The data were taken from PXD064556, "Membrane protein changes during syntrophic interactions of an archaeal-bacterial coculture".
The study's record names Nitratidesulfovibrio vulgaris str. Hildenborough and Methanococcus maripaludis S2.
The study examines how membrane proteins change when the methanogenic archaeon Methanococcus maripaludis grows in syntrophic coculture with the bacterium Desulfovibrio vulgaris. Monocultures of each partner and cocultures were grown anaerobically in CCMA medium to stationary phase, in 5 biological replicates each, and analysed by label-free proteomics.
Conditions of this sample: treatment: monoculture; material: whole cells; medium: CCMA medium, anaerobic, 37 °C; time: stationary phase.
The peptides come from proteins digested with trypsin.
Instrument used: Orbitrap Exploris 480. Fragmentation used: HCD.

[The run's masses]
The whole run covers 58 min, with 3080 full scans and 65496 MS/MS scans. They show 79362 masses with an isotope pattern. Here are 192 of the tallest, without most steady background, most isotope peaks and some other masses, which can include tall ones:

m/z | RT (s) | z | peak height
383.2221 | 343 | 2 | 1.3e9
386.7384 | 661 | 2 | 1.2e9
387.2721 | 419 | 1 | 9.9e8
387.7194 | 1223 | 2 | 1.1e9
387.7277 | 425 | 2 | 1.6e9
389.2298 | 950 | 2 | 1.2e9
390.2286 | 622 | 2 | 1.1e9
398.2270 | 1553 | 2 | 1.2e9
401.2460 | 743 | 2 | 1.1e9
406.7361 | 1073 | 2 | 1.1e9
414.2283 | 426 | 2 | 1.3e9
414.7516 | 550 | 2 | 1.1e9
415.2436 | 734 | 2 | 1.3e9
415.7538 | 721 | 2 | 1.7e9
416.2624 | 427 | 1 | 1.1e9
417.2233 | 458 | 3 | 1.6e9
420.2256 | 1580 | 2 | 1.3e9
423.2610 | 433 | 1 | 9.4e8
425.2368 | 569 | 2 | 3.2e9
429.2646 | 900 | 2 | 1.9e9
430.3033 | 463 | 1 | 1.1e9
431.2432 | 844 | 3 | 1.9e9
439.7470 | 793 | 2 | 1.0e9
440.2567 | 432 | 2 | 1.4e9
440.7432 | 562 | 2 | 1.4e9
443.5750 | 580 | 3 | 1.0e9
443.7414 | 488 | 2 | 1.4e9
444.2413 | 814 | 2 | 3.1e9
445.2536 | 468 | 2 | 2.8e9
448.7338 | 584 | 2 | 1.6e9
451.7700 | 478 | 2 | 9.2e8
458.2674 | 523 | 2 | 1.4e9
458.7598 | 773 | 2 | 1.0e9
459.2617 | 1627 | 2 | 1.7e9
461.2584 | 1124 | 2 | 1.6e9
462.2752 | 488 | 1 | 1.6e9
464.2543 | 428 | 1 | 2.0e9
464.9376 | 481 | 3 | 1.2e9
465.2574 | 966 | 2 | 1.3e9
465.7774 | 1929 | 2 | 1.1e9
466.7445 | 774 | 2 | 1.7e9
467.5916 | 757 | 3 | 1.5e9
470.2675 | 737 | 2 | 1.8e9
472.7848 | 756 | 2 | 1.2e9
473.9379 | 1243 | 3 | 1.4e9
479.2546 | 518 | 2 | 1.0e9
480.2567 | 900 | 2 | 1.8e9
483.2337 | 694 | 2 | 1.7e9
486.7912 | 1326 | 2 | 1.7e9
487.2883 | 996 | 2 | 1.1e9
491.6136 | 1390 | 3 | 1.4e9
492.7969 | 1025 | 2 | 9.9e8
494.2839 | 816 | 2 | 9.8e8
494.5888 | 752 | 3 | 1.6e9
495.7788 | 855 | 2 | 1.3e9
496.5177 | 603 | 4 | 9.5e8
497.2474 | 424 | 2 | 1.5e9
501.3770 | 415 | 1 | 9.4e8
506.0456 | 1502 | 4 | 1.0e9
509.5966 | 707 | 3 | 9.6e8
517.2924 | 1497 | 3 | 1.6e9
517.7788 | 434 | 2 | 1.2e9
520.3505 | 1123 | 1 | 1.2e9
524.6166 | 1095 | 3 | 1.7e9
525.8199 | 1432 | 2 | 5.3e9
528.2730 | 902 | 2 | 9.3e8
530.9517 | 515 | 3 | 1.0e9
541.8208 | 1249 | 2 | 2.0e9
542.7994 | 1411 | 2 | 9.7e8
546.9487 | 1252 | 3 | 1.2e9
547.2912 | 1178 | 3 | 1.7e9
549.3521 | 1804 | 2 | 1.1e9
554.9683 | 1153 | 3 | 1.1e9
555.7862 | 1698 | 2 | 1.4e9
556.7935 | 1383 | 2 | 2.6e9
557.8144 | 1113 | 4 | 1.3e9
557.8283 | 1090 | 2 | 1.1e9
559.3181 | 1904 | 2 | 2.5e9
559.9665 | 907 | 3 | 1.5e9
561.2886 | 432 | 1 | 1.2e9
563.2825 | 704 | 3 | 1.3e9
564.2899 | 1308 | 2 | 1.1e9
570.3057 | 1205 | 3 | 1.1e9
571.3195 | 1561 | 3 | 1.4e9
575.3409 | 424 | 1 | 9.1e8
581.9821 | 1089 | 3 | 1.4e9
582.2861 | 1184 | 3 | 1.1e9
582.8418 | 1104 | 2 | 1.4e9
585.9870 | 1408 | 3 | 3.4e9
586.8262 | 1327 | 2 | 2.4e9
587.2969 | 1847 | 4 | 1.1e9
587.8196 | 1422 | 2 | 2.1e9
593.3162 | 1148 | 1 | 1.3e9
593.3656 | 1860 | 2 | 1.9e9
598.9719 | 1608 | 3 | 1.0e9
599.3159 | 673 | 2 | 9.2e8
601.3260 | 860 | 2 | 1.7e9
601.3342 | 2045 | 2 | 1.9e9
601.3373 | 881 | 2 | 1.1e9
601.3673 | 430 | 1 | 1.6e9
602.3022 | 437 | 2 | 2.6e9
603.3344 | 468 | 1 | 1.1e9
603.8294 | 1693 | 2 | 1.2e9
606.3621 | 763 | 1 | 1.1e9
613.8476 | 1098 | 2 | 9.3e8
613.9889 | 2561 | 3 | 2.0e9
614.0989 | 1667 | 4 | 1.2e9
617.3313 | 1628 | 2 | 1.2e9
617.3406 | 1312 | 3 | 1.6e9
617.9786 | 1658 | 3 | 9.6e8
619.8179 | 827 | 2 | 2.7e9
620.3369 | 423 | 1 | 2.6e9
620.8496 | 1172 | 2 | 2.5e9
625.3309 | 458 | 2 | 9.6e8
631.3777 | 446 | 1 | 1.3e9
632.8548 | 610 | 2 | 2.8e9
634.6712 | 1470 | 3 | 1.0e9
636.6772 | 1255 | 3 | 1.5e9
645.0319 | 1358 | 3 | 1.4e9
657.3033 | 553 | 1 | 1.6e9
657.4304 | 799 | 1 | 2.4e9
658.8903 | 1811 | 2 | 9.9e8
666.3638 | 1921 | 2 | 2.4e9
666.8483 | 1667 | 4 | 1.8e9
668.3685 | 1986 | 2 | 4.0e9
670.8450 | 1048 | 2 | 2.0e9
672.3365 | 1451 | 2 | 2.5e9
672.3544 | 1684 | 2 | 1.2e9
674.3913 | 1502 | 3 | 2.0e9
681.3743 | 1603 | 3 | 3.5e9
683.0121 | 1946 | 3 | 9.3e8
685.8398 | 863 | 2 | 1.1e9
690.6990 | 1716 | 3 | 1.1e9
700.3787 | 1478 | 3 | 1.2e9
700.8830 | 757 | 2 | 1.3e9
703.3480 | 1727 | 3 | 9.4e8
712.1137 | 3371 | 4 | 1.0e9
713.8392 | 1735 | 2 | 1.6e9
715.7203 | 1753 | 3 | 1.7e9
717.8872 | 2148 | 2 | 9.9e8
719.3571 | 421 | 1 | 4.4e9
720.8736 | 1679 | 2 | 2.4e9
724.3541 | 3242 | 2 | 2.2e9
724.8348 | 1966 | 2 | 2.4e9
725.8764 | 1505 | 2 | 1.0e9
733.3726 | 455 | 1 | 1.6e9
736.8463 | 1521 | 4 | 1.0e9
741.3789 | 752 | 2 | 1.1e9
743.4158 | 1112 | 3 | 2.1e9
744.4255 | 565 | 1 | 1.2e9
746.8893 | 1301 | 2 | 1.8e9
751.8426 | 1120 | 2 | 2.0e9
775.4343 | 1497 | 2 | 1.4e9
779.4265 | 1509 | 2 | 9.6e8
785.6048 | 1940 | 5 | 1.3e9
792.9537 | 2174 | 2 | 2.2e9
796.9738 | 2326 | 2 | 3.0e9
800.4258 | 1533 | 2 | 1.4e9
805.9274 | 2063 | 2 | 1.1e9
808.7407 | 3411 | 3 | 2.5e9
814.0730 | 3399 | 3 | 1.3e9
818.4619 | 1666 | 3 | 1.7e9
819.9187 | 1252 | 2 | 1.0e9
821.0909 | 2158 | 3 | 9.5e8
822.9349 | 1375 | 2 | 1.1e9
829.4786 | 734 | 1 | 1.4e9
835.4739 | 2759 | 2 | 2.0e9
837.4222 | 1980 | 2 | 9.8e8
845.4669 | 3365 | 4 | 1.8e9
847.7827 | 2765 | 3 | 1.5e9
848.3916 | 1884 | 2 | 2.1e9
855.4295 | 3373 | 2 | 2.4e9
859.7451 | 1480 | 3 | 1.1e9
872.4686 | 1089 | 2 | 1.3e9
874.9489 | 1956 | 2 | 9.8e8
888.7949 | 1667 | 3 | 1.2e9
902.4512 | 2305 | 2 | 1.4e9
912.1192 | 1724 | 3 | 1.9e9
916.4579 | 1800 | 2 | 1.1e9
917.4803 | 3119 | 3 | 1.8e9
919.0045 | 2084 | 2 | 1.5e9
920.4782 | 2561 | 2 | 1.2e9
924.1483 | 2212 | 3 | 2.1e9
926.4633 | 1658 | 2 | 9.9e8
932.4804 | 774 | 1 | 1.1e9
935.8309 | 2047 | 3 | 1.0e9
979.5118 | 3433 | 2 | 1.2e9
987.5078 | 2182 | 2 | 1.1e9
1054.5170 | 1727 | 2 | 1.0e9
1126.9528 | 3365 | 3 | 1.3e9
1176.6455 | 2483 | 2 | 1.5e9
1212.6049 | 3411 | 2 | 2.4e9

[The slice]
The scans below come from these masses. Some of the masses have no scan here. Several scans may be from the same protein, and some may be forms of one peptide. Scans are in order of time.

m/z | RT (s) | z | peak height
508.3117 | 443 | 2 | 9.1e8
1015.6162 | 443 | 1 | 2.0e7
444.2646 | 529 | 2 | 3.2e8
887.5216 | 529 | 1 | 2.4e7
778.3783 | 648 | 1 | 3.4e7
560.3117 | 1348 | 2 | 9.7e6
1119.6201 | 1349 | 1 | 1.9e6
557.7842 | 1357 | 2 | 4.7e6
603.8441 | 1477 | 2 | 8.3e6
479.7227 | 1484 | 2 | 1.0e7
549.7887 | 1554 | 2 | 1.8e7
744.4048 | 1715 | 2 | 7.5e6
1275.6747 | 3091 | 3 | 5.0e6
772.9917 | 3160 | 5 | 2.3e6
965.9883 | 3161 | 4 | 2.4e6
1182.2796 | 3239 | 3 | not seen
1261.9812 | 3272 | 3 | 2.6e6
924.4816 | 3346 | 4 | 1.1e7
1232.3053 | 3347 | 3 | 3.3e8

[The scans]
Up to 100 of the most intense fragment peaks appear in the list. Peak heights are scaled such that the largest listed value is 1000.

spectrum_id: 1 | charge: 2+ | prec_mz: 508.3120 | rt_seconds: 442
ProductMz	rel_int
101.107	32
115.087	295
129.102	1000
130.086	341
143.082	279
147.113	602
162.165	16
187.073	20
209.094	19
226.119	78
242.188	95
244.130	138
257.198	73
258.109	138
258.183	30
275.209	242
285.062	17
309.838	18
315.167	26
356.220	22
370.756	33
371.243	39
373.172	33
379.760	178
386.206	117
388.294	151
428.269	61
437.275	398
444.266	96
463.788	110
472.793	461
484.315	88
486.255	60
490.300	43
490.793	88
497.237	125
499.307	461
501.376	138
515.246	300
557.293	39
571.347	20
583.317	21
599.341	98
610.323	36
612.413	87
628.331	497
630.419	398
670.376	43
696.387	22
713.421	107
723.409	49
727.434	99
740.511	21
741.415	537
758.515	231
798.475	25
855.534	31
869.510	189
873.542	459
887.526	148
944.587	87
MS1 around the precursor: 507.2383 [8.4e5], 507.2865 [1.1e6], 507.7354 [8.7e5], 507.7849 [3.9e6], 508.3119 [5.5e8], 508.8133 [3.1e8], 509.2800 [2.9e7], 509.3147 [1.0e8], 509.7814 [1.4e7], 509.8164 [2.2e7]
Interpretation: AADKEILKK (confidence 0.99)
From: Coenzyme F420 hydrogenase subunit beta (fruB, Q6LXG6)
Annotated peaks:
* 101.107 = immonium K
* 115.087 = a2
* 129.102 = y1-H2O
* 130.086 = y1-NH3
* 143.082 = b2
* 147.113 = y1
* 187.073 = internal AD
* 242.188 = internal LK
* 244.130 = internal DK
* 257.198 = y2-H2O
* 258.109 = b3
* 258.183 = y2-NH3
* 275.209 = y2
* 315.167 = internal ADK
* 356.220 = internal EIL
* 370.756 = y6-H2O(2+)
* 371.243 = y6-NH3(2+)
* 373.172 = internal DKE
* 379.760 = y6(2+)
* 386.206 = b4
* 388.294 = y3
* 428.269 = y7-H2O(2+)
* 437.275 = y7(2+)
* 463.788 = y8-H2O(2+)
* 472.793 = y8(2+)
* 484.315 = internal KEIL
* 486.255 = internal DKEI
* 497.237 = b5-H2O
* 499.307 = p-H2O(2+)
* 501.376 = y4
* 515.246 = b5
* 610.323 = b6-H2O
* 612.413 = y5-H2O
* 628.331 = b6
* 630.419 = y5
* 713.421 = a7
* 723.409 = b7-H2O
* 740.511 = y6-H2O
* 741.415 = b7
* 758.515 = y6
* 855.534 = y7-H2O
* 869.510 = b8
* 873.542 = y7
* 944.587 = y8

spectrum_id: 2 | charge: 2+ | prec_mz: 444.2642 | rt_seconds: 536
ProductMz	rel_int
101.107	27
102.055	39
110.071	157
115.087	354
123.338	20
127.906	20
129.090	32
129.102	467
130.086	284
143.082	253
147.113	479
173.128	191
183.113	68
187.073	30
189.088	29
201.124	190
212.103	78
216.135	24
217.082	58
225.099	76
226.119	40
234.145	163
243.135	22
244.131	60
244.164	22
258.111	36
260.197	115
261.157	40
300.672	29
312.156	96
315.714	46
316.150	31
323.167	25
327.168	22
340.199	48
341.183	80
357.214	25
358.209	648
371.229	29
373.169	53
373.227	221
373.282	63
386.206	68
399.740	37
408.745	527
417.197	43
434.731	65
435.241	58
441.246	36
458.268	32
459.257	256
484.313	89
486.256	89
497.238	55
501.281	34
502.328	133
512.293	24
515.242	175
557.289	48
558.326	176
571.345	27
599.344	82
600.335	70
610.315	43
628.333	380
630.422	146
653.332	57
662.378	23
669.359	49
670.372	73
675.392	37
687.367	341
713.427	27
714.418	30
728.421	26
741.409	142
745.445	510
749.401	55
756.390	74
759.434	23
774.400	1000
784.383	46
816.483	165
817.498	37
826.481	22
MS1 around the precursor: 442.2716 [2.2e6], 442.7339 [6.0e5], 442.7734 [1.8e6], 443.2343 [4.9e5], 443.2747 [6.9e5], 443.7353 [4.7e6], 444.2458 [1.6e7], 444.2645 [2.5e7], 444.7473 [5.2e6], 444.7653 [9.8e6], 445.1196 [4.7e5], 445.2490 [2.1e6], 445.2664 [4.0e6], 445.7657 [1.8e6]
Against scan 1, this peptide measures about 128.10 Da lighter. Recurring here: scan 1's b2, b3, b4, b5, b6, b7 and y1. Shifted by that mass, divided by the ion's charge: that scan's y3 to 260.197 (y2 here), y4 to 373.282 (y3 here), y5 to 502.328 (y4 here), y6 to 630.422 (y5 here), y6(2+) to 315.714 (y5(2+) here).
Interpretation: AADKEILK (confidence 0.99)
From: Coenzyme F420 hydrogenase subunit beta (fruB, Q6LXG6)
Annotated peaks:
* 101.107 = immonium K
* 102.055 = immonium E
* 115.087 = a2
* 129.102 = y1-H2O
* 130.086 = y1-NH3
* 143.082 = b2
* 147.113 = y1
* 187.073 = internal AD
* 216.135 = internal DK-CO
* 243.135 = internal EI
* 244.131 = internal DK
* 258.111 = b3
* 260.197 = y2
* 315.714 = y5(2+)
* 371.229 = internal KEI
* 373.169 = internal DKE
* 373.227 = y6(2+)
* 373.282 = y3
* 386.206 = b4
* 399.740 = y7-H2O(2+)
* 408.745 = y7(2+)
* 484.313 = y4-H2O
* 486.256 = internal DKEI
* 497.238 = b5-H2O
* 502.328 = y4
* 515.242 = b5
* 600.335 = a6
* 610.315 = b6-H2O
* 628.333 = b6
* 630.422 = y5
* 728.421 = y6-NH3
* 741.409 = b7
* 745.445 = y6
* 816.483 = y7
Likely interfering peptide: ISEVTPNK/2 at m/z 444.25, with b2 201.124, y2 261.157, y3 358.209, y4 459.257, y5 558.326, y6 687.367, y7 774.400

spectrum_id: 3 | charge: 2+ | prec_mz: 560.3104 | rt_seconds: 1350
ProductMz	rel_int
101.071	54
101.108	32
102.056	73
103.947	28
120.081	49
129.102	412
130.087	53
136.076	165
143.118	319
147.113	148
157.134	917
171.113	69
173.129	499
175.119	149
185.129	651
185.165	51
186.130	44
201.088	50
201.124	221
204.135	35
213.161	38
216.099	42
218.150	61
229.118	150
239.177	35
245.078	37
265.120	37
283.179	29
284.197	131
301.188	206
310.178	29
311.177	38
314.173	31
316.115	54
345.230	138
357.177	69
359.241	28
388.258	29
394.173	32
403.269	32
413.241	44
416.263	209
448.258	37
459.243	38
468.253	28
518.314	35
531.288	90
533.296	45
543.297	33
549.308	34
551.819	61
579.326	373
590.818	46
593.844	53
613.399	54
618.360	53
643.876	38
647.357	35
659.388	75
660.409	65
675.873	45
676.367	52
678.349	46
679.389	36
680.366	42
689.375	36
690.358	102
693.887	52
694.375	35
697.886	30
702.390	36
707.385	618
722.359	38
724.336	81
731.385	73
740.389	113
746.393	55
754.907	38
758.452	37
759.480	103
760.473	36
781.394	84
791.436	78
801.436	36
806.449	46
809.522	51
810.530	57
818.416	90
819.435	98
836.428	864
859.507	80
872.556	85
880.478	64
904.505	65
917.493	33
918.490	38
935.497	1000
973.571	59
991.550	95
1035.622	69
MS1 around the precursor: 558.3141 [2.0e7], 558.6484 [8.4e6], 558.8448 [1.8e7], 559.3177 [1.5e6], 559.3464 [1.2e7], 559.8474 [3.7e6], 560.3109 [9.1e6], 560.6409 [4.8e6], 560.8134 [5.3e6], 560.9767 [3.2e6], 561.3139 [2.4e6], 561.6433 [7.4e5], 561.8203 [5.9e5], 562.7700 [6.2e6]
Interpretation: AIVEQYAGIR (confidence 0.90)
From: a variant or close relative of Coenzyme F420 hydrogenase subunit beta (fruB, Q6LXG6)
Annotated peaks:
* 101.071 = immonium Q
* 102.056 = immonium E
* 136.076 = immonium Y
* 143.118 = internal GI-CO
* 157.134 = a2
* 171.113 = internal GI
* 175.119 = y1
* 185.129 = b2
* 185.165 = internal IV-CO
* 201.124 = internal VE-CO
* 213.161 = internal IV
* 229.118 = internal VE
* 284.197 = b3
* 357.177 = internal VEQ
* 413.241 = b4
* 416.263 = y4
* 459.243 = y8-H2O(2+)
* 468.253 = y8(2+)
* 579.326 = y5
* 690.358 = y6-NH3
* 707.385 = y6
* 818.416 = y7-H2O
* 836.428 = y7
* 917.493 = y8-H2O
* 918.490 = y8-H2O+i
* 935.497 = y8

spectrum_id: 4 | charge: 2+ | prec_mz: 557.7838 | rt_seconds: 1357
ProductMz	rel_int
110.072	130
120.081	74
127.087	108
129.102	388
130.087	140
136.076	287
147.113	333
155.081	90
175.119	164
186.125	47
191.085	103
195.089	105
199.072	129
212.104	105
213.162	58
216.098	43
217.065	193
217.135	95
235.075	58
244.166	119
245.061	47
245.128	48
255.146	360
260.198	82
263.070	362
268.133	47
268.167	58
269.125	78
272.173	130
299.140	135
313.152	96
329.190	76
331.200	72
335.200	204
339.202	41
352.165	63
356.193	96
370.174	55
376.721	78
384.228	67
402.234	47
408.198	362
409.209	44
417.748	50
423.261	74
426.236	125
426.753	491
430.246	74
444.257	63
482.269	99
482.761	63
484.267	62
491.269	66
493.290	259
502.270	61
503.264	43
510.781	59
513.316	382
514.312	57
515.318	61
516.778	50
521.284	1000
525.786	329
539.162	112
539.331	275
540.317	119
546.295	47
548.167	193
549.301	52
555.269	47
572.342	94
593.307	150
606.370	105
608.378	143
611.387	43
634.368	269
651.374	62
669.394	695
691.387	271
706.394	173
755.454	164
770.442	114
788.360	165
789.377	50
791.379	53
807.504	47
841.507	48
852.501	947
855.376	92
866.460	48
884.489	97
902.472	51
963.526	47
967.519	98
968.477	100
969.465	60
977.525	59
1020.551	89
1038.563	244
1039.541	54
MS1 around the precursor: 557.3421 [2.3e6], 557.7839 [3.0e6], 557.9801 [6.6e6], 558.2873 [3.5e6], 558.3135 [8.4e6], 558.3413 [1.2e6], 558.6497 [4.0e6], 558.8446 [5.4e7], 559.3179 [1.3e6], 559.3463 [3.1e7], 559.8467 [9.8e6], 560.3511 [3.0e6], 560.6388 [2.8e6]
Interpretation: M(+15.99)DPFGKYIK (confidence 0.99)
From: Coenzyme F420 hydrogenase subunit beta (fruB, Q6LXG6)
Annotated peaks:
* 120.081 = immonium F
* 129.102 = y1-H2O
* 130.087 = y1-NH3
* 136.076 = immonium Y
* 147.113 = y1
* 199.072 = b2-CH4SO
* 235.075 = a2
* 245.061 = b2-H2O
* 260.198 = y2
* 263.070 = b2
* 423.261 = y3
* 426.753 = y7(2+)
* 430.246 = internal PFGK
* 484.267 = y8(2+)
* 525.786 = p-CH4SO(2+)
* 593.307 = internal PFGKY
* 608.378 = y5
* 706.394 = internal PFGKYI
* 755.454 = y6
* 791.379 = b7-CH4SO
* 852.501 = y7
* 855.376 = b7
* 967.519 = y8
Likely interfering peptide: HGVNIIGPNTPGLASPK/3 at m/z 557.98, with b2 195.089, y2 244.166, y3 331.200, y4 402.234, b4 408.198, y5 515.318, b5 521.284, y6 572.342, b6 634.368, y7 669.394, b7 691.387, y8 770.442, y9 884.489, y11 1038.563

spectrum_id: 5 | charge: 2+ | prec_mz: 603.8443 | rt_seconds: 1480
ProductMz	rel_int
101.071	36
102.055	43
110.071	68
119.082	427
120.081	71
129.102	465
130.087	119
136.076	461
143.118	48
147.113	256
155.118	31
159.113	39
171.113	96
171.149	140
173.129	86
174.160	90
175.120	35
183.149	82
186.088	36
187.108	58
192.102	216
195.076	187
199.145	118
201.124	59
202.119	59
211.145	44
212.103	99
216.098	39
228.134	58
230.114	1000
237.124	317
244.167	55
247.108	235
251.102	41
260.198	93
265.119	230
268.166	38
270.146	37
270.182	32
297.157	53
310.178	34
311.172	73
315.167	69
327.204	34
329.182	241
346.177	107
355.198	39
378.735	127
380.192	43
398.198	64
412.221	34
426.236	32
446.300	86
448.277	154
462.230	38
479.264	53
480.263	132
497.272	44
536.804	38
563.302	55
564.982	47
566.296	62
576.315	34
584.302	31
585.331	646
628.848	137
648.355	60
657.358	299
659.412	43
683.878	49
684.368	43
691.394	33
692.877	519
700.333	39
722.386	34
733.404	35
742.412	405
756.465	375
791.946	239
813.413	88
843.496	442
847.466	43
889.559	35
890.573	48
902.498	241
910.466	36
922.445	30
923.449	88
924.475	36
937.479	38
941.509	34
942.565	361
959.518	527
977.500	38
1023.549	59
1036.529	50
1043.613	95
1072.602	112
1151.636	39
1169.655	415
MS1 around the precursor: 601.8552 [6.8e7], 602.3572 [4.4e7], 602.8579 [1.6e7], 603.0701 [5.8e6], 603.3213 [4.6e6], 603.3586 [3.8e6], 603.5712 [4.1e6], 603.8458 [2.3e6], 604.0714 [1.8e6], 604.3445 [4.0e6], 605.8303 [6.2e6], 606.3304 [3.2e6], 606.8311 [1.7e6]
Interpretation: YTVSPNVSVLK (confidence 0.99)
From: a variant or close relative of Coenzyme F420 hydrogenase subunit beta (fruB, Q6LXG6)
Annotated peaks:
* 129.102 = y1-H2O
* 130.087 = y1-NH3
* 136.076 = immonium Y
* 147.113 = y1
* 237.124 = a2
* 247.108 = b2-H2O
* 260.198 = y2
* 265.119 = b2
* 311.172 = internal PNV
* 346.177 = b3-H2O
* 378.735 = y7(2+)
* 446.300 = y4
* 497.272 = internal PNVSV
* 659.412 = y6
* 756.465 = y7
* 843.496 = y8
* 942.565 = y9
* 1043.613 = y10

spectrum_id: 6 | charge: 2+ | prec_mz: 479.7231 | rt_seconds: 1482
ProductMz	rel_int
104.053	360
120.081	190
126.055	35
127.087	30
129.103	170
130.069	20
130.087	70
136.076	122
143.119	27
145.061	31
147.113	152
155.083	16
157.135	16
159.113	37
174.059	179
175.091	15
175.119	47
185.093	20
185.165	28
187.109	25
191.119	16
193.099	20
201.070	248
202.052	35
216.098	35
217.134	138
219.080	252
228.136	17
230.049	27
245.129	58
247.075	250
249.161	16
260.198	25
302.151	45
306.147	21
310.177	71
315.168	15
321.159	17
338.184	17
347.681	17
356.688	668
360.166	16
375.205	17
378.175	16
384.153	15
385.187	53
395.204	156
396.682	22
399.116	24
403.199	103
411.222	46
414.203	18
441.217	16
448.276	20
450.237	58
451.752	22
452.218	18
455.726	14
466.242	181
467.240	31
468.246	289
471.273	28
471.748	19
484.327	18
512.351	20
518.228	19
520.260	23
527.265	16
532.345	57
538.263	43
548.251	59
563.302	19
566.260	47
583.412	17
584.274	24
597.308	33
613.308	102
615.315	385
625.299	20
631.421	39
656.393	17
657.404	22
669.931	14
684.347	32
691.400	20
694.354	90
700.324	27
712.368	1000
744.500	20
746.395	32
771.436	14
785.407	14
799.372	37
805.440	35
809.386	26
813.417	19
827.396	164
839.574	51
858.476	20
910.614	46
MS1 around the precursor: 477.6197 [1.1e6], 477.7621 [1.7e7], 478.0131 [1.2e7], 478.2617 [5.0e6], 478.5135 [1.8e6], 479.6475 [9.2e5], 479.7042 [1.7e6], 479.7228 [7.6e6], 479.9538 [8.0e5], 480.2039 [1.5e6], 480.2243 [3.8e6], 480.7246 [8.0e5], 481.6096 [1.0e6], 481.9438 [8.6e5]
Interpretation: MDPFGTYK (confidence 0.99)
From: a variant or close relative of Coenzyme F420 hydrogenase subunit beta (fruB, Q6LXG6)
Annotated peaks:
* 104.053 = immonium M
* 120.081 = immonium F
* 129.103 = y1-H2O
* 130.087 = y1-NH3
* 136.076 = immonium Y
* 147.113 = y1
* 217.134 = internal PF-CO
* 219.080 = a2
* 245.129 = internal PF
* 247.075 = b2
* 302.151 = internal PFG
* 306.147 = internal FGT
* 310.177 = y2
* 347.681 = y6-H2O(2+)
* 356.688 = y6(2+)
* 403.199 = internal PFGT
* 411.222 = y3
* 414.203 = y7(2+)
* 450.237 = y4-H2O
* 468.246 = y4
* 566.260 = internal PFGTY
* 597.308 = y5-H2O
* 615.315 = y5
* 694.354 = y6-H2O
* 712.368 = y6
* 809.386 = y7-H2O
* 827.396 = y7

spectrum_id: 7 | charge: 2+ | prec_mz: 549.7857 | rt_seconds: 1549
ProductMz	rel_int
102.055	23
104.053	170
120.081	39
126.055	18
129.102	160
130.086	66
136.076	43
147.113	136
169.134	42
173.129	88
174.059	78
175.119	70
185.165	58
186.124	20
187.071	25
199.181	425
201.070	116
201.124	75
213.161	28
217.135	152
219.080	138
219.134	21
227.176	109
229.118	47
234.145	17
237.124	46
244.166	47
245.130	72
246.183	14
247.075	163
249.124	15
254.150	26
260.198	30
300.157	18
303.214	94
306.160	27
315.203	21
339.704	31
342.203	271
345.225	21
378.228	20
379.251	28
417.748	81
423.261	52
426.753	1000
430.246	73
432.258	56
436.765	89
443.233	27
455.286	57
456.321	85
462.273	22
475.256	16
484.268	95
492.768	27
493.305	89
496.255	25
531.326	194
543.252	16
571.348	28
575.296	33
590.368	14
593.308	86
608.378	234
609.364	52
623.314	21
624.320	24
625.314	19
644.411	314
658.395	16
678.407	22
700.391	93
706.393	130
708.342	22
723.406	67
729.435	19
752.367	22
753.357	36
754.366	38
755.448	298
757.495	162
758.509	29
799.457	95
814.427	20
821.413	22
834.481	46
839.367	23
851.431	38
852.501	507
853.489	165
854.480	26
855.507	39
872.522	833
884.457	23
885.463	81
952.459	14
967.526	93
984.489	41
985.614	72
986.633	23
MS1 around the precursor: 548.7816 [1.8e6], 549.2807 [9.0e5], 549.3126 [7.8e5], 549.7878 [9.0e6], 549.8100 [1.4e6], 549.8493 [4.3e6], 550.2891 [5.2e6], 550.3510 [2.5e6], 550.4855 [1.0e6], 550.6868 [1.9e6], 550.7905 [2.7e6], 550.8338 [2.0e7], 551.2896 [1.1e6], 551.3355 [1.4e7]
Compared with scan 4, this peptide measures about 16.00 Da lighter. The peaks in common include scan 4's y2, y3, y5, y6, y7, y7(2+), y8 and y8(2+). Shifted by that mass: that scan's b2 to 247.075.
Interpretation: MDPFGKYIK (confidence 0.99)
From: Coenzyme F420 hydrogenase subunit beta (fruB, Q6LXG6)
Annotated peaks:
* 104.053 = immonium M
* 120.081 = immonium F
* 129.102 = y1-H2O
* 130.086 = y1-NH3
* 136.076 = immonium Y
* 147.113 = y1
* 219.080 = a2
* 247.075 = b2
* 260.198 = y2
* 378.228 = y6(2+)
* 423.261 = y3
* 426.753 = y7(2+)
* 430.246 = internal PFGK
* 462.273 = internal GKYI
* 475.256 = y8-H2O(2+)
* 484.268 = y8(2+)
* 496.255 = internal FGKY
* 593.308 = internal PFGKY
* 608.378 = y5
* 706.393 = internal PFGKYI
* 755.448 = y6
* 852.501 = y7
* 952.459 = b8
* 967.526 = y8
Likely interfering peptide: LIDILVEKR/2 at m/z 549.85, with y1 175.119, b2 227.176, y2 303.214, b3 342.203, y3 432.258, b4 455.286, y4 531.326, y5 644.411, y6 757.495, y7 872.522

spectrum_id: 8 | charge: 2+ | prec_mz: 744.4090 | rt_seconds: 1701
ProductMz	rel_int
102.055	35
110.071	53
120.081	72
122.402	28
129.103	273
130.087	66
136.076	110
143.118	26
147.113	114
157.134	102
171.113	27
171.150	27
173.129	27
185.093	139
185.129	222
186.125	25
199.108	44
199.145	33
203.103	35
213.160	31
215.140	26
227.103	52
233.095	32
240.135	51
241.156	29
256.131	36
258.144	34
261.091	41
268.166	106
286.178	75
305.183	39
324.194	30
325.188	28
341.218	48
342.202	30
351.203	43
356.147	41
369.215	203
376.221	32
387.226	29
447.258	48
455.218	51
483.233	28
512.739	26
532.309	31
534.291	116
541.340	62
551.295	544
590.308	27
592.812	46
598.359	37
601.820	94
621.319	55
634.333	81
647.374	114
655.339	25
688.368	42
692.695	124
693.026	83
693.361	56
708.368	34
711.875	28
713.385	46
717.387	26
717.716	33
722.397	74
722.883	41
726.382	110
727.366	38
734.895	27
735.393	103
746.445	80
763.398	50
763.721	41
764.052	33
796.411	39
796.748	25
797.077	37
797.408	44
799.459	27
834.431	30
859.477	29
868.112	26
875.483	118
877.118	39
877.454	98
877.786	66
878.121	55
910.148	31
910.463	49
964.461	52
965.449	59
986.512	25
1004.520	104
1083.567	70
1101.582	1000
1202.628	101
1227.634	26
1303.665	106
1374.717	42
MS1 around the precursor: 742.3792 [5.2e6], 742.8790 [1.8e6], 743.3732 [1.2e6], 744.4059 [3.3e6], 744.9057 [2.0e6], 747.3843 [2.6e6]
Interpretation: IATTPEEVLSAAGTK (confidence 0.90)
From: a variant or close relative of Coenzyme F420 hydrogenase subunit beta (fruB, Q6LXG6)
Annotated peaks:
* 102.055 = immonium E
* 129.103 = y1-H2O
* 130.087 = y1-NH3
* 147.113 = y1
* 157.134 = a2
* 171.113 = internal TP-CO
* 185.093 = internal TT-H2O
* 185.129 = b2
* 199.108 = internal TP
* 203.103 = internal TT
* 213.160 = internal VL
* 227.103 = internal PE
* 268.166 = b3-H2O
* 286.178 = b3
* 305.183 = y3
* 324.194 = y7(2+)
* 342.202 = internal EVL
* 356.147 = internal PEE
* 369.215 = b4-H2O
* 376.221 = y4
* 387.226 = b4
* 447.258 = y5
* 455.218 = internal PEEV
* 534.291 = y6
* 551.295 = y11(2+)
* 592.812 = y12-H2O(2+)
* 601.820 = y12(2+)
* 647.374 = y7
* 735.393 = p-H2O(2+)
* 746.445 = y8
* 875.483 = y9
* 986.512 = y10-H2O
* 1004.520 = y10
* 1083.567 = y11-H2O
* 1101.582 = y11
* 1202.628 = y12
* 1303.665 = y13
* 1374.717 = y14

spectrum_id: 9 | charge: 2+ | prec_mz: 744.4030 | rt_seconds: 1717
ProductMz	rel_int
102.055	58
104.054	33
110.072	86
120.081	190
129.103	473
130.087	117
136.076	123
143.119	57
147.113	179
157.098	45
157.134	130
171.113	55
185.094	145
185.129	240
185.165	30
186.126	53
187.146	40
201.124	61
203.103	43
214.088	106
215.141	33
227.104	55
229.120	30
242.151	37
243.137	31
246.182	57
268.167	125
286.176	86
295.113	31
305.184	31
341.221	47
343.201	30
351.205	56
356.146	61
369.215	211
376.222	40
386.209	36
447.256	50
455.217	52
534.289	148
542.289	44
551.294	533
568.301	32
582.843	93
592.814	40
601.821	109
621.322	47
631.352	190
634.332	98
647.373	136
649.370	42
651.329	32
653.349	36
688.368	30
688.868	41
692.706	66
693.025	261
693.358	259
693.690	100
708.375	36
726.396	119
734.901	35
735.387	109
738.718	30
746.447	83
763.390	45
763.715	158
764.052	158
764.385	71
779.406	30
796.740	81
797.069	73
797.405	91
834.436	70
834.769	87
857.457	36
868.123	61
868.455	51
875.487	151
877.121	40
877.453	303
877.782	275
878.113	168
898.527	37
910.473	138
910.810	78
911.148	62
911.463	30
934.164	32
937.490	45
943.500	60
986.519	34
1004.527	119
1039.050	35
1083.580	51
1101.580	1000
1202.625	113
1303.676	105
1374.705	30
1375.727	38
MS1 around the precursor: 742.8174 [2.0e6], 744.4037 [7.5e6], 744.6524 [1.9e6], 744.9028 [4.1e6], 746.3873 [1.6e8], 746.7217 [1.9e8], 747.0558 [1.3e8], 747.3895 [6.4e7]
Same precursor as scan 8 and at about the same time. Recurring here: scan 8's y9, y10, y11, y11(2+), y12, y12(2+), y13 and y14.
Interpretation: IATTPEEVLSAAGTK (confidence 0.99)
From: a variant or close relative of Coenzyme F420 hydrogenase subunit beta (fruB, Q6LXG6)
Annotated peaks:
* 102.055 = immonium E
* 129.103 = y1-H2O
* 130.087 = y1-NH3
* 147.113 = y1
* 157.134 = a2
* 185.094 = internal TT-H2O
* 185.129 = b2
* 201.124 = internal LS
* 203.103 = internal TT
* 227.104 = internal PE
* 229.120 = internal EV
* 268.167 = b3-H2O
* 286.176 = b3
* 305.184 = y3
* 356.146 = internal PEE
* 369.215 = b4-H2O
* 376.222 = y4
* 447.256 = y5
* 455.217 = internal PEEV
* 534.289 = y6
* 542.289 = y11-H2O(2+)
* 551.294 = y11(2+)
* 568.301 = internal PEEVL
* 592.814 = y12-H2O(2+)
* 601.821 = y12(2+)
* 647.373 = y7
* 735.387 = p-H2O(2+)
* 746.447 = y8
* 875.487 = y9
* 986.519 = y10-H2O
* 1004.527 = y10
* 1083.580 = y11-H2O
* 1101.580 = y11
* 1202.625 = y12
* 1303.676 = y13
* 1374.705 = y14

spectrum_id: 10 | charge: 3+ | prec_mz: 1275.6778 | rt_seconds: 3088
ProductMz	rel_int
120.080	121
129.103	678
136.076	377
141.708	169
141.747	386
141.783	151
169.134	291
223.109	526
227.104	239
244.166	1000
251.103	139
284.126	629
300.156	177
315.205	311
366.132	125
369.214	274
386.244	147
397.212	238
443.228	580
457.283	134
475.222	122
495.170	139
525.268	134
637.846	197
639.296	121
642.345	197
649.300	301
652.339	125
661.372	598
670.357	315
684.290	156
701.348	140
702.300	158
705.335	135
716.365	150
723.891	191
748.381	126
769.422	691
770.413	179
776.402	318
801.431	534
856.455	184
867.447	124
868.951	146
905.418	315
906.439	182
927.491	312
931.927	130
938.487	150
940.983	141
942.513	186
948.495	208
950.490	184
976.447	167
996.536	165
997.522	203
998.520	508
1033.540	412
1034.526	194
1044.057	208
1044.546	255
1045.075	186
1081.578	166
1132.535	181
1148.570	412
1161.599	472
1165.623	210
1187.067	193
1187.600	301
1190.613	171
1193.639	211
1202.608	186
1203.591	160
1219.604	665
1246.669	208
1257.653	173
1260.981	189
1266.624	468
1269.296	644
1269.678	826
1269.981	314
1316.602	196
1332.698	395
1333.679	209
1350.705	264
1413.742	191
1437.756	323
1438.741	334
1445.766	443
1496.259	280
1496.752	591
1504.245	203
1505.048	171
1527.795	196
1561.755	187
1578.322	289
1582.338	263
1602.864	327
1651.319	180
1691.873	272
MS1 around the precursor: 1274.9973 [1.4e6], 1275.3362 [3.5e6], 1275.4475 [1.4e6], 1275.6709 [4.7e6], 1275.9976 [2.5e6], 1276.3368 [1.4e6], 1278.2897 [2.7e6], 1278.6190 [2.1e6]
Interpretation: KAQDGGIVSAAYIYGLESGLLDGVIIADKEDGFAAAPK with an M+2 precursor (confidence 0.99)
From: Coenzyme F420 hydrogenase subunit beta (fruB, Q6LXG6)
Annotated peaks:
* 120.080 = immonium F
* 129.103 = y1-H2O
* 136.076 = immonium Y
* 244.166 = y2
* 300.156 = internal GLE
* 315.205 = y3
* 369.214 = y4-NH3
* 386.244 = y4
* 443.228 = b4
* 457.283 = y5
* 637.846 = b13(2+)
* 652.339 = b7-H2O
* 661.372 = y7
* 670.357 = b7
* 769.422 = b8
* 776.402 = y8
* 801.431 = y16(2+)
* 856.455 = b9
* 868.951 = b17(2+)
* 927.491 = b10
* 940.983 = b19(2+)
* 997.522 = b20(2+)
* 998.520 = b11
* 1033.540 = y10
* 1044.057 = y21(2+)
* 1045.075 = b21-H2O(2+)
* 1148.570 = y11
* 1161.599 = b12
* 1193.639 = y24(2+)
* 1219.604 = y12
* 1257.653 = b13-NH3
* 1332.698 = y13
* 1437.756 = b14
* 1445.766 = y14
* 1527.795 = y30(2+)

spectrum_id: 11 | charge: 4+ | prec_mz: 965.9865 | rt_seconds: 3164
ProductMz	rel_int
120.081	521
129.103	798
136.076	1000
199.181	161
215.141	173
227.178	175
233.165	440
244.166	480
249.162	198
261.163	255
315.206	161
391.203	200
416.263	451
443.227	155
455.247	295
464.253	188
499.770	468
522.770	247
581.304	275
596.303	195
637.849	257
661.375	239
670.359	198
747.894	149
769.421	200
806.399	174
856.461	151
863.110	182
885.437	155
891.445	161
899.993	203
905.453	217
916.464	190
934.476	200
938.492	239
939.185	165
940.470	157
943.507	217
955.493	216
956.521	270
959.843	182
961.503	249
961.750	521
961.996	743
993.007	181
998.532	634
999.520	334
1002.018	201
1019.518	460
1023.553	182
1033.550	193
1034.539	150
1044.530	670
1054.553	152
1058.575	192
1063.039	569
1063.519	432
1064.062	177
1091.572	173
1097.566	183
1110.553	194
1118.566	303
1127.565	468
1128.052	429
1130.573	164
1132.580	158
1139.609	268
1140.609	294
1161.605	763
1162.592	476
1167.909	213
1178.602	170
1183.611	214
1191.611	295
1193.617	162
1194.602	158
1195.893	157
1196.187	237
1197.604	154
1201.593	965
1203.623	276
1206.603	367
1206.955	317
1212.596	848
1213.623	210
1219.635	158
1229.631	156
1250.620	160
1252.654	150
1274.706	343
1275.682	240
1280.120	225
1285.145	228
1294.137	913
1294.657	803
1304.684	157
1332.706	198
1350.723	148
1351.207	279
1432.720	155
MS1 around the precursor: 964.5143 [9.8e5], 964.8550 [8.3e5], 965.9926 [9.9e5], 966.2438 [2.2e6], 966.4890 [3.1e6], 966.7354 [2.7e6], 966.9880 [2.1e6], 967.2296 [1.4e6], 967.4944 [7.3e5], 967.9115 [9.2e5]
Interpretation: KAQDGGIVSAAYIYGLESGLLDGVIIADKEDGFAAAPK and a calcium ion in place of two protons (+37.947 Da), position not fixed by the fragments (confidence 0.90)
From: Coenzyme F420 hydrogenase subunit beta (fruB, Q6LXG6)
Annotated peaks:
* 120.081 = immonium F
* 129.103 = y1-H2O
* 136.076 = immonium Y
* 199.181 = internal LL-CO
* 227.178 = internal LL
* 244.166 = y2
* 315.206 = y3
* 443.227 = b4
* 455.247 = b10-H2O(2+)
* 464.253 = b10(2+)
* 499.770 = b11(2+)
* 581.304 = b12(2+)
* 637.849 = b13(2+)
* 661.375 = y7
* 670.359 = b7
* 747.894 = b15(2+)
* 769.421 = b8
* 856.461 = b9
* 863.110 = y25(3+)
* 905.453 = y9
* 934.476 = y18(2+)
* 961.503 = p-H2O(4+)
* 961.750 = p-NH3(4+)
* 961.996 = p-NH3(4+)+i
* 998.532 = b11
* 1019.518 = y20(2+)
* 1033.550 = y10
* 1063.039 = y21(2+)
* 1118.566 = y22-H2O(2+)
* 1127.565 = y22(2+)
* 1130.573 = b22(2+)
* 1161.605 = b12
* 1178.602 = y35(3+)
* 1201.593 = y12-H2O
* 1203.623 = y24-H2O(2+)
* 1206.603 = b36(3+)
* 1212.596 = y24(2+)
* 1274.706 = b13
* 1285.145 = y25-H2O(2+)
* 1294.137 = y25(2+)
* 1332.706 = y13

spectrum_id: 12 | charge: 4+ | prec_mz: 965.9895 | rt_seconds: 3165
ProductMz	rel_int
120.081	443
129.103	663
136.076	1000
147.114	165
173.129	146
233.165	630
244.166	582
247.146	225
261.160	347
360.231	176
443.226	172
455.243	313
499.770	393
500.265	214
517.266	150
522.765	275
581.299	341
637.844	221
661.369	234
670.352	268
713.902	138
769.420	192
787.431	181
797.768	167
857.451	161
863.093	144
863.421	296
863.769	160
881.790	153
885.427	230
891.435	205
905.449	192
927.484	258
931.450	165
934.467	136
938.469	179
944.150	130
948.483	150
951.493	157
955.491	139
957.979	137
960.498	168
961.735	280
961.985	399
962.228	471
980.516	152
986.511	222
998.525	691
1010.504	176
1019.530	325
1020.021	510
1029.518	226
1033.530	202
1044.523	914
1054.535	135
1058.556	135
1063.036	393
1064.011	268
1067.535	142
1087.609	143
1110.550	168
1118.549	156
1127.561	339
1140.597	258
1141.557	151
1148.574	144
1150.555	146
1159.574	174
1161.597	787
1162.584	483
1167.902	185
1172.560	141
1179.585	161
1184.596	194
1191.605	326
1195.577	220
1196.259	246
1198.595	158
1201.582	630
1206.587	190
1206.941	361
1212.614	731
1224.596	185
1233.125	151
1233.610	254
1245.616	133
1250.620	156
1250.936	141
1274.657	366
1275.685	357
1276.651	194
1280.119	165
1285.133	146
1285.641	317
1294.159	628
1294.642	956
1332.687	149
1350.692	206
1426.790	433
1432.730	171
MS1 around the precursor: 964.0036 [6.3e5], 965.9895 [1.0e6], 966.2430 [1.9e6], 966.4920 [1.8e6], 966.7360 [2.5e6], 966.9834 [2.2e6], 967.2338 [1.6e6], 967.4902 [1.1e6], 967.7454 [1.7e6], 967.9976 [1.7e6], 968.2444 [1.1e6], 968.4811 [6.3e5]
Same precursor as scan 11 and at about the same time. The peaks in common include scan 11's y13, y18(2+), y20(2+), y21(2+), y22(2+), y24(2+), y25(2+) and y25(3+).
Interpretation: KAQDGGIVSAAYIYGLESGLLDGVIIADKEDGFAAAPK plus a calcium ion in place of two protons (+37.947 Da), site not determined (confidence 0.90)
From: Coenzyme F420 hydrogenase subunit beta (fruB, Q6LXG6)
Annotated peaks:
* 120.081 = immonium F
* 129.103 = y1-H2O
* 136.076 = immonium Y
* 147.114 = y1
* 244.166 = y2
* 443.226 = b4
* 455.243 = b10-H2O(2+)
* 499.770 = b11(2+)
* 517.266 = y10(2+)
* 581.299 = b12(2+)
* 637.844 = b13(2+)
* 661.369 = y7
* 670.352 = b7
* 769.420 = b8
* 863.093 = y25(3+)
* 863.421 = y25(3+)+i
* 905.449 = y9
* 927.484 = b10
* 934.467 = y18(2+)
* 961.735 = p-NH3(4+)
* 961.985 = p-NH3(4+)+i
* 962.228 = p-NH3(4+)+2i
* 980.516 = b11-H2O
* 998.525 = b11
* 1010.504 = y20-H2O(2+)
* 1019.530 = y20(2+)
* 1033.530 = y10
* 1054.535 = y21-NH3(2+)
* 1063.036 = y21(2+)
* 1067.535 = b31(3+)
* 1118.549 = y22-H2O(2+)
* 1127.561 = y22(2+)
* 1148.574 = y11
* 1150.555 = b23-NH3(2+)
* 1161.597 = b12
* 1201.582 = y12-H2O
* 1206.587 = b36(3+)
* 1212.614 = y24(2+)
* 1274.657 = b13
* 1285.133 = y25-H2O(2+)
* 1285.641 = y25-NH3(2+)
* 1294.159 = y25(2+)
* 1332.687 = y13
* 1350.692 = y26(2+)

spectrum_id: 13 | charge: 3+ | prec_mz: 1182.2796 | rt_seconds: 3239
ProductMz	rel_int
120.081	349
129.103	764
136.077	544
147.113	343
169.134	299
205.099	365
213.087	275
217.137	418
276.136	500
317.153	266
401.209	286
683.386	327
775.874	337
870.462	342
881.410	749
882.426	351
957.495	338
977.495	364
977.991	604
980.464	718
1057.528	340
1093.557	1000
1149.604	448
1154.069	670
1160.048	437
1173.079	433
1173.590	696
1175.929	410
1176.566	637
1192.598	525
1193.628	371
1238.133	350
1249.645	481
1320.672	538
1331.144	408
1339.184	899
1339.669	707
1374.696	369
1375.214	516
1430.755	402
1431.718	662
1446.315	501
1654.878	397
Interpretation: KSQDGGIISASYIYGLENGLLDGVIVANTEDGFK with an M+1 precursor (confidence 0.75); or KSQDGGIISASYIYGLEN(+0.98)GLLDGVIVANTEDGFK (confidence 0.10)
Deamidation and a 13C precursor both add about 1 Da.
From: a variant or close relative of Coenzyme F420 hydrogenase subunit beta (fruB, Q6LXG6)
Annotated peaks under the best match:
* 120.081 = immonium F
* 129.103 = y1-H2O
* 136.077 = immonium Y
* 147.113 = y1
* 881.410 = y8
* 957.495 = b10
* 977.495 = b19(2+)
* 977.991 = b19(2+)+i
* 980.464 = y9
* 1093.557 = y10
* 1175.929 = p-H2O(3+)
* 1192.598 = y11
* 1249.645 = y12
* 1320.672 = b13

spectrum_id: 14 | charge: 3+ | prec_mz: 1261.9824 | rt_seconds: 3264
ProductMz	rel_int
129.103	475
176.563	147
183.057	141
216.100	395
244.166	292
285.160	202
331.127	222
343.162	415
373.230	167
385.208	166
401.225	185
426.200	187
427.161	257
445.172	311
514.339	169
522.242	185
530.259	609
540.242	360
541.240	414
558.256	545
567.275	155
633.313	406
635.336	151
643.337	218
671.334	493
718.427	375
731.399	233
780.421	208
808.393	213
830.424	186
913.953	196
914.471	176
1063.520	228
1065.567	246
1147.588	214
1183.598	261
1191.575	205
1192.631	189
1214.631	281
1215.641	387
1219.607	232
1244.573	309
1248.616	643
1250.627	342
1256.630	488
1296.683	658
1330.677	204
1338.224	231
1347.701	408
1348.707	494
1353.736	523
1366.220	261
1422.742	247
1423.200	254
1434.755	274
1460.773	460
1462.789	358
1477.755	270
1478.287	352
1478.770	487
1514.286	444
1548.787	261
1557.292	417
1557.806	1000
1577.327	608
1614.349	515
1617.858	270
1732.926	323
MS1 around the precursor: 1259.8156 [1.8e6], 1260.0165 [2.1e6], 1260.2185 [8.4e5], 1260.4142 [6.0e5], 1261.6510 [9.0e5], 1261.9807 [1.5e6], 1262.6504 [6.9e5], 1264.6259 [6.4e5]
Interpretation: SQDGGIISASYIYGLEN(+0.98)GLLDGVIVANTEDGFKAAPK (confidence 0.85); or another sequence or form (confidence 0.15)
From: a variant or close relative of Coenzyme F420 hydrogenase subunit beta (fruB, Q6LXG6)
Annotated peaks:
* 129.103 = y1-H2O
* 216.100 = b2
* 244.166 = y2
* 285.160 = internal VAN
* 331.127 = b3
* 343.162 = internal DGGI
* 385.208 = internal LDGV
* 427.161 = b5-H2O
* 445.172 = b5
* 514.339 = y5
* 530.259 = a6
* 540.242 = b6-H2O
* 558.256 = b6
* 671.334 = b7
* 718.427 = y7
* 780.421 = y15(2+)
* 914.471 = y18-NH3(2+)
* 1065.567 = y21(2+)
* 1248.616 = y12
* 1296.683 = y25(2+)
* 1330.677 = y13-NH3
* 1347.701 = y13
* 1348.707 = y13+i
* 1434.755 = y27(2+)
* 1460.773 = y14
* 1478.287 = y28(2+)
* 1548.787 = y30-NH3(2+)
* 1557.292 = y30(2+)
* 1557.806 = y30(2+)+i

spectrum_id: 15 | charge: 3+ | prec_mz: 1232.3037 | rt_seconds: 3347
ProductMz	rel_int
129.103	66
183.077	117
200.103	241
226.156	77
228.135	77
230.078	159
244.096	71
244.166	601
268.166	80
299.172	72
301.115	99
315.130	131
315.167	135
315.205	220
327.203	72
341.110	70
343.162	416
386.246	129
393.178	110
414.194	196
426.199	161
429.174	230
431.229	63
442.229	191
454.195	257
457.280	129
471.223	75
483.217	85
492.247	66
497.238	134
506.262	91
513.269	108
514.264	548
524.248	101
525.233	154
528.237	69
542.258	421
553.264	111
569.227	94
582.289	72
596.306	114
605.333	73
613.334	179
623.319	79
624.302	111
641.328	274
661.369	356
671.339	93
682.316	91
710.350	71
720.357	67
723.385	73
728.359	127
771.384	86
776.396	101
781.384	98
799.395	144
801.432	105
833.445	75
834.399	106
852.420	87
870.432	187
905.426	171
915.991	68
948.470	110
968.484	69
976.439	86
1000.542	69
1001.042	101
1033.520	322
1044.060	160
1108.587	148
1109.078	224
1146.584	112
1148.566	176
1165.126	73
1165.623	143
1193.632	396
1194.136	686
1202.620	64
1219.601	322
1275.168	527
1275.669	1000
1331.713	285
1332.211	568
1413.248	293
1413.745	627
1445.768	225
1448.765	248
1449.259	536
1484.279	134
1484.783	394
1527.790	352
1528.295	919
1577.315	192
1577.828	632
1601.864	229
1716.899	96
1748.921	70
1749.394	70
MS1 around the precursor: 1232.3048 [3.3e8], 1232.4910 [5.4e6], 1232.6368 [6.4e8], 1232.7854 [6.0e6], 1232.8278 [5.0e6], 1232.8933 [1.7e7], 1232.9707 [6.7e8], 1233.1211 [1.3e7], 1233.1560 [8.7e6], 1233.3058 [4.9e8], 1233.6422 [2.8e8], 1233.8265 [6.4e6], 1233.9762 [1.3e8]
Compared with scan 11, this peptide measures about 166.03 Da lighter. Recurring here: that scan's y2, y3 and y7.
Interpretation: AQDGGIVSAAYIYGLESGLLDGVIIADKEDGFAAAPK (confidence 0.99)
From: Coenzyme F420 hydrogenase subunit beta (fruB, Q6LXG6)
Annotated peaks:
* 129.103 = y1-H2O
* 183.077 = b2-NH3
* 200.103 = b2
* 226.156 = y2-H2O
* 228.135 = internal GGI
* 230.078 = internal DGG
* 244.166 = y2
* 301.115 = internal QDG
* 315.130 = b3
* 315.167 = internal ADK
* 315.205 = y3
* 327.203 = internal GGIV
* 343.162 = internal DGGI
* 386.246 = y4
* 393.178 = internal SAAY
* 429.174 = b5
* 457.280 = y5
* 497.238 = internal YIYG
* 514.264 = a6
* 524.248 = b6-H2O
* 525.233 = b6-NH3
* 542.258 = b6
* 613.334 = a7
* 623.319 = b7-H2O
* 624.302 = b7-NH3
* 641.328 = b7
* 661.369 = y7
* 710.350 = b8-H2O
* 723.385 = y14(2+)
* 728.359 = b8
* 776.396 = y8
* 781.384 = b9-H2O
* 799.395 = b9
* 801.432 = y16(2+)
* 852.420 = b10-H2O
* 870.432 = b10
* 905.426 = y9
* 1000.542 = y20(2+)
* 1001.042 = y20(2+)+i
* 1033.520 = y10
* 1044.060 = y21(2+)
* 1108.587 = y22(2+)
* 1146.584 = b12
* 1148.566 = y11
* 1165.126 = y23(2+)
* 1165.623 = y23(2+)+i
* 1193.632 = y24(2+)
* 1194.136 = y24(2+)+i
* 1219.601 = y12
* 1275.168 = y25(2+)
* 1275.669 = y25(2+)+i
* 1331.713 = y26(2+)
* 1332.211 = y26(2+)+i
* 1413.248 = y27(2+)
* 1413.745 = y27(2+)+i
* 1445.768 = y14
* 1448.765 = y28(2+)
* 1449.259 = y28(2+)+i
* 1484.279 = y29(2+)
* 1484.783 = y29(2+)+i
* 1527.790 = y30(2+)
* 1528.295 = y30(2+)+i
* 1577.315 = y31(2+)
* 1577.828 = y31(2+)+i
* 1601.864 = y16
* 1716.899 = y17

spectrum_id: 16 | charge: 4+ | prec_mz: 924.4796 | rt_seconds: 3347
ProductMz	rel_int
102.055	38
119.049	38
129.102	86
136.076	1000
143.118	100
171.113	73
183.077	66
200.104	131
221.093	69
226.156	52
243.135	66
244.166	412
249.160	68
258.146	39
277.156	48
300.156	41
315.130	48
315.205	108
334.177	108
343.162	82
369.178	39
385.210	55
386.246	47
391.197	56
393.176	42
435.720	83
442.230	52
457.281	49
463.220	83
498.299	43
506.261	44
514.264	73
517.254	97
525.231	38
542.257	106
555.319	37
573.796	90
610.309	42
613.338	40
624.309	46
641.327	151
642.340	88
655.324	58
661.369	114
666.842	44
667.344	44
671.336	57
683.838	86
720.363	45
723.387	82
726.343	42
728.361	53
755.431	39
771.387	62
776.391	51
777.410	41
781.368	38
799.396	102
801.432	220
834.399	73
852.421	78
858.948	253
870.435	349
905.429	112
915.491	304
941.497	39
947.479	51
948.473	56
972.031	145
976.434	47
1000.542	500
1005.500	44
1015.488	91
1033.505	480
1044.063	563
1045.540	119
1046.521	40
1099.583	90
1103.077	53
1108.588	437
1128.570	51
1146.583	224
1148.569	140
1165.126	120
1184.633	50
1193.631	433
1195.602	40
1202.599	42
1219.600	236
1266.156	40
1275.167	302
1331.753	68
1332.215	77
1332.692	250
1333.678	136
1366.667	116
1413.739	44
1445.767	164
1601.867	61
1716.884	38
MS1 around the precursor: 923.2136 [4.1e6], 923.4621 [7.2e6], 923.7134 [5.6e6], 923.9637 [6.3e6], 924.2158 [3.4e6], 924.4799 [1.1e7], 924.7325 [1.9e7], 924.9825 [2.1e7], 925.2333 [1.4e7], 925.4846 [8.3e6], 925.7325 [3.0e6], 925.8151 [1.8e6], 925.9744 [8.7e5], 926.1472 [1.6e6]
Same neutral mass as scan 15, in a different charge state and at about the same time. The peaks in common include scan 15's y16(2+), y17, y20(2+), y21(2+), y22(2+), y23(2+), y24(2+) and y25(2+).
Interpretation: AQDGGIVSAAYIYGLESGLLDGVIIADKEDGFAAAPK (confidence 0.99)
From: Coenzyme F420 hydrogenase subunit beta (fruB, Q6LXG6)
Annotated peaks:
* 102.055 = immonium E
* 129.102 = y1-H2O
* 136.076 = immonium Y
* 143.118 = internal GI-CO
* 171.113 = internal GI
* 183.077 = b2-NH3
* 200.104 = b2
* 221.093 = internal YG
* 226.156 = y2-H2O
* 243.135 = internal LE
* 244.166 = y2
* 249.160 = internal YI-CO
* 258.146 = internal KE
* 277.156 = internal YI
* 300.156 = internal GLE
* 315.130 = b3
* 315.205 = y3
* 334.177 = internal IYG
* 343.162 = internal DGGI
* 385.210 = internal LDGV
* 386.246 = y4
* 393.176 = internal SAAY
* 457.281 = y5
* 463.220 = internal YGLE
* 514.264 = a6
* 525.231 = b6-NH3
* 542.257 = b6
* 610.309 = y12(2+)
* 624.309 = b7-NH3
* 641.327 = b7
* 661.369 = y7
* 666.842 = y13(2+)
* 667.344 = y13(2+)+i
* 723.387 = y14(2+)
* 728.361 = b8
* 776.391 = y8
* 799.396 = b9
* 801.432 = y16(2+)
* 852.421 = b10-H2O
* 858.948 = y17(2+)
* 870.435 = b10
* 905.429 = y9
* 915.491 = y18(2+)
* 972.031 = y19(2+)
* 1000.542 = y20(2+)
* 1005.500 = a11
* 1015.488 = b11-H2O
* 1033.505 = b11
* 1044.063 = y21(2+)
* 1099.583 = y22-H2O(2+)
* 1108.588 = y22(2+)
* 1128.570 = b12-H2O
* 1146.583 = b12
* 1148.569 = y11
* 1165.126 = y23(2+)
* 1184.633 = y24-H2O(2+)
* 1193.631 = y24(2+)
* 1219.600 = y12
* 1266.156 = y25-H2O(2+)
* 1275.167 = y25(2+)
* 1332.692 = y13
* 1366.667 = b14
* 1445.767 = y14
* 1601.867 = y16
* 1716.884 = y17

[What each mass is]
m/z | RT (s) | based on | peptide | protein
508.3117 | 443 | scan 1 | AADKEILKK | fruB
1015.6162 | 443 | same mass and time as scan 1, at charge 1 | AADKEILKK | fruB
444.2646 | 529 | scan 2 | AADKEILK | fruB
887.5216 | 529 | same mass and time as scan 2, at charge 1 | AADKEILK | fruB
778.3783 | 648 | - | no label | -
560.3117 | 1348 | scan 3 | AIVEQYAGIR | a variant or close relative of fruB
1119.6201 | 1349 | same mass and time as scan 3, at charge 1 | AIVEQYAGIR | a variant or close relative of fruB
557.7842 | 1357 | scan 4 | M(+15.99)DPFGKYIK | fruB
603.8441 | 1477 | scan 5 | YTVSPNVSVLK | a variant or close relative of fruB
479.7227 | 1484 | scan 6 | MDPFGTYK | a variant or close relative of fruB
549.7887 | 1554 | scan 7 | MDPFGKYIK | fruB
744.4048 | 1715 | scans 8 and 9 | IATTPEEVLSAAGTK | a variant or close relative of fruB
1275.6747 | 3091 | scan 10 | KAQDGGIVSAAYIYGLESGLLDGVIIADKEDGFAAAPK with an M+2 precursor | fruB
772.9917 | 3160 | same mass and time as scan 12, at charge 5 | KAQDGGIVSAAYIYGLESGLLDGVIIADKEDGFAAAPK with a calcium ion in place of two protons (+37.947 Da); the site is not settled | fruB
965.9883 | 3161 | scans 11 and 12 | KAQDGGIVSAAYIYGLESGLLDGVIIADKEDGFAAAPK, carrying a calcium ion in place of two protons (+37.947 Da) at an undetermined site | fruB
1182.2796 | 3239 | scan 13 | KSQDGGIISASYIYGLENGLLDGVIVANTEDGFK with an M+1 precursor (uncertain) | a variant or close relative of fruB
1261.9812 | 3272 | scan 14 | SQDGGIISASYIYGLEN(+0.98)GLLDGVIVANTEDGFKAAPK | a variant or close relative of fruB
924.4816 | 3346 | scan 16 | AQDGGIVSAAYIYGLESGLLDGVIIADKEDGFAAAPK | fruB
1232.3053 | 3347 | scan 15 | AQDGGIVSAAYIYGLESGLLDGVIIADKEDGFAAAPK | fruB

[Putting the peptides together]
- Scans 1, 2, 3, 4, 5, 6, 7, 8, 9, 10, 11, 12, 13, 14, 15 and 16: 11 peptides of Coenzyme F420 hydrogenase subunit beta (fruB, Q6LXG6) or of its close relatives.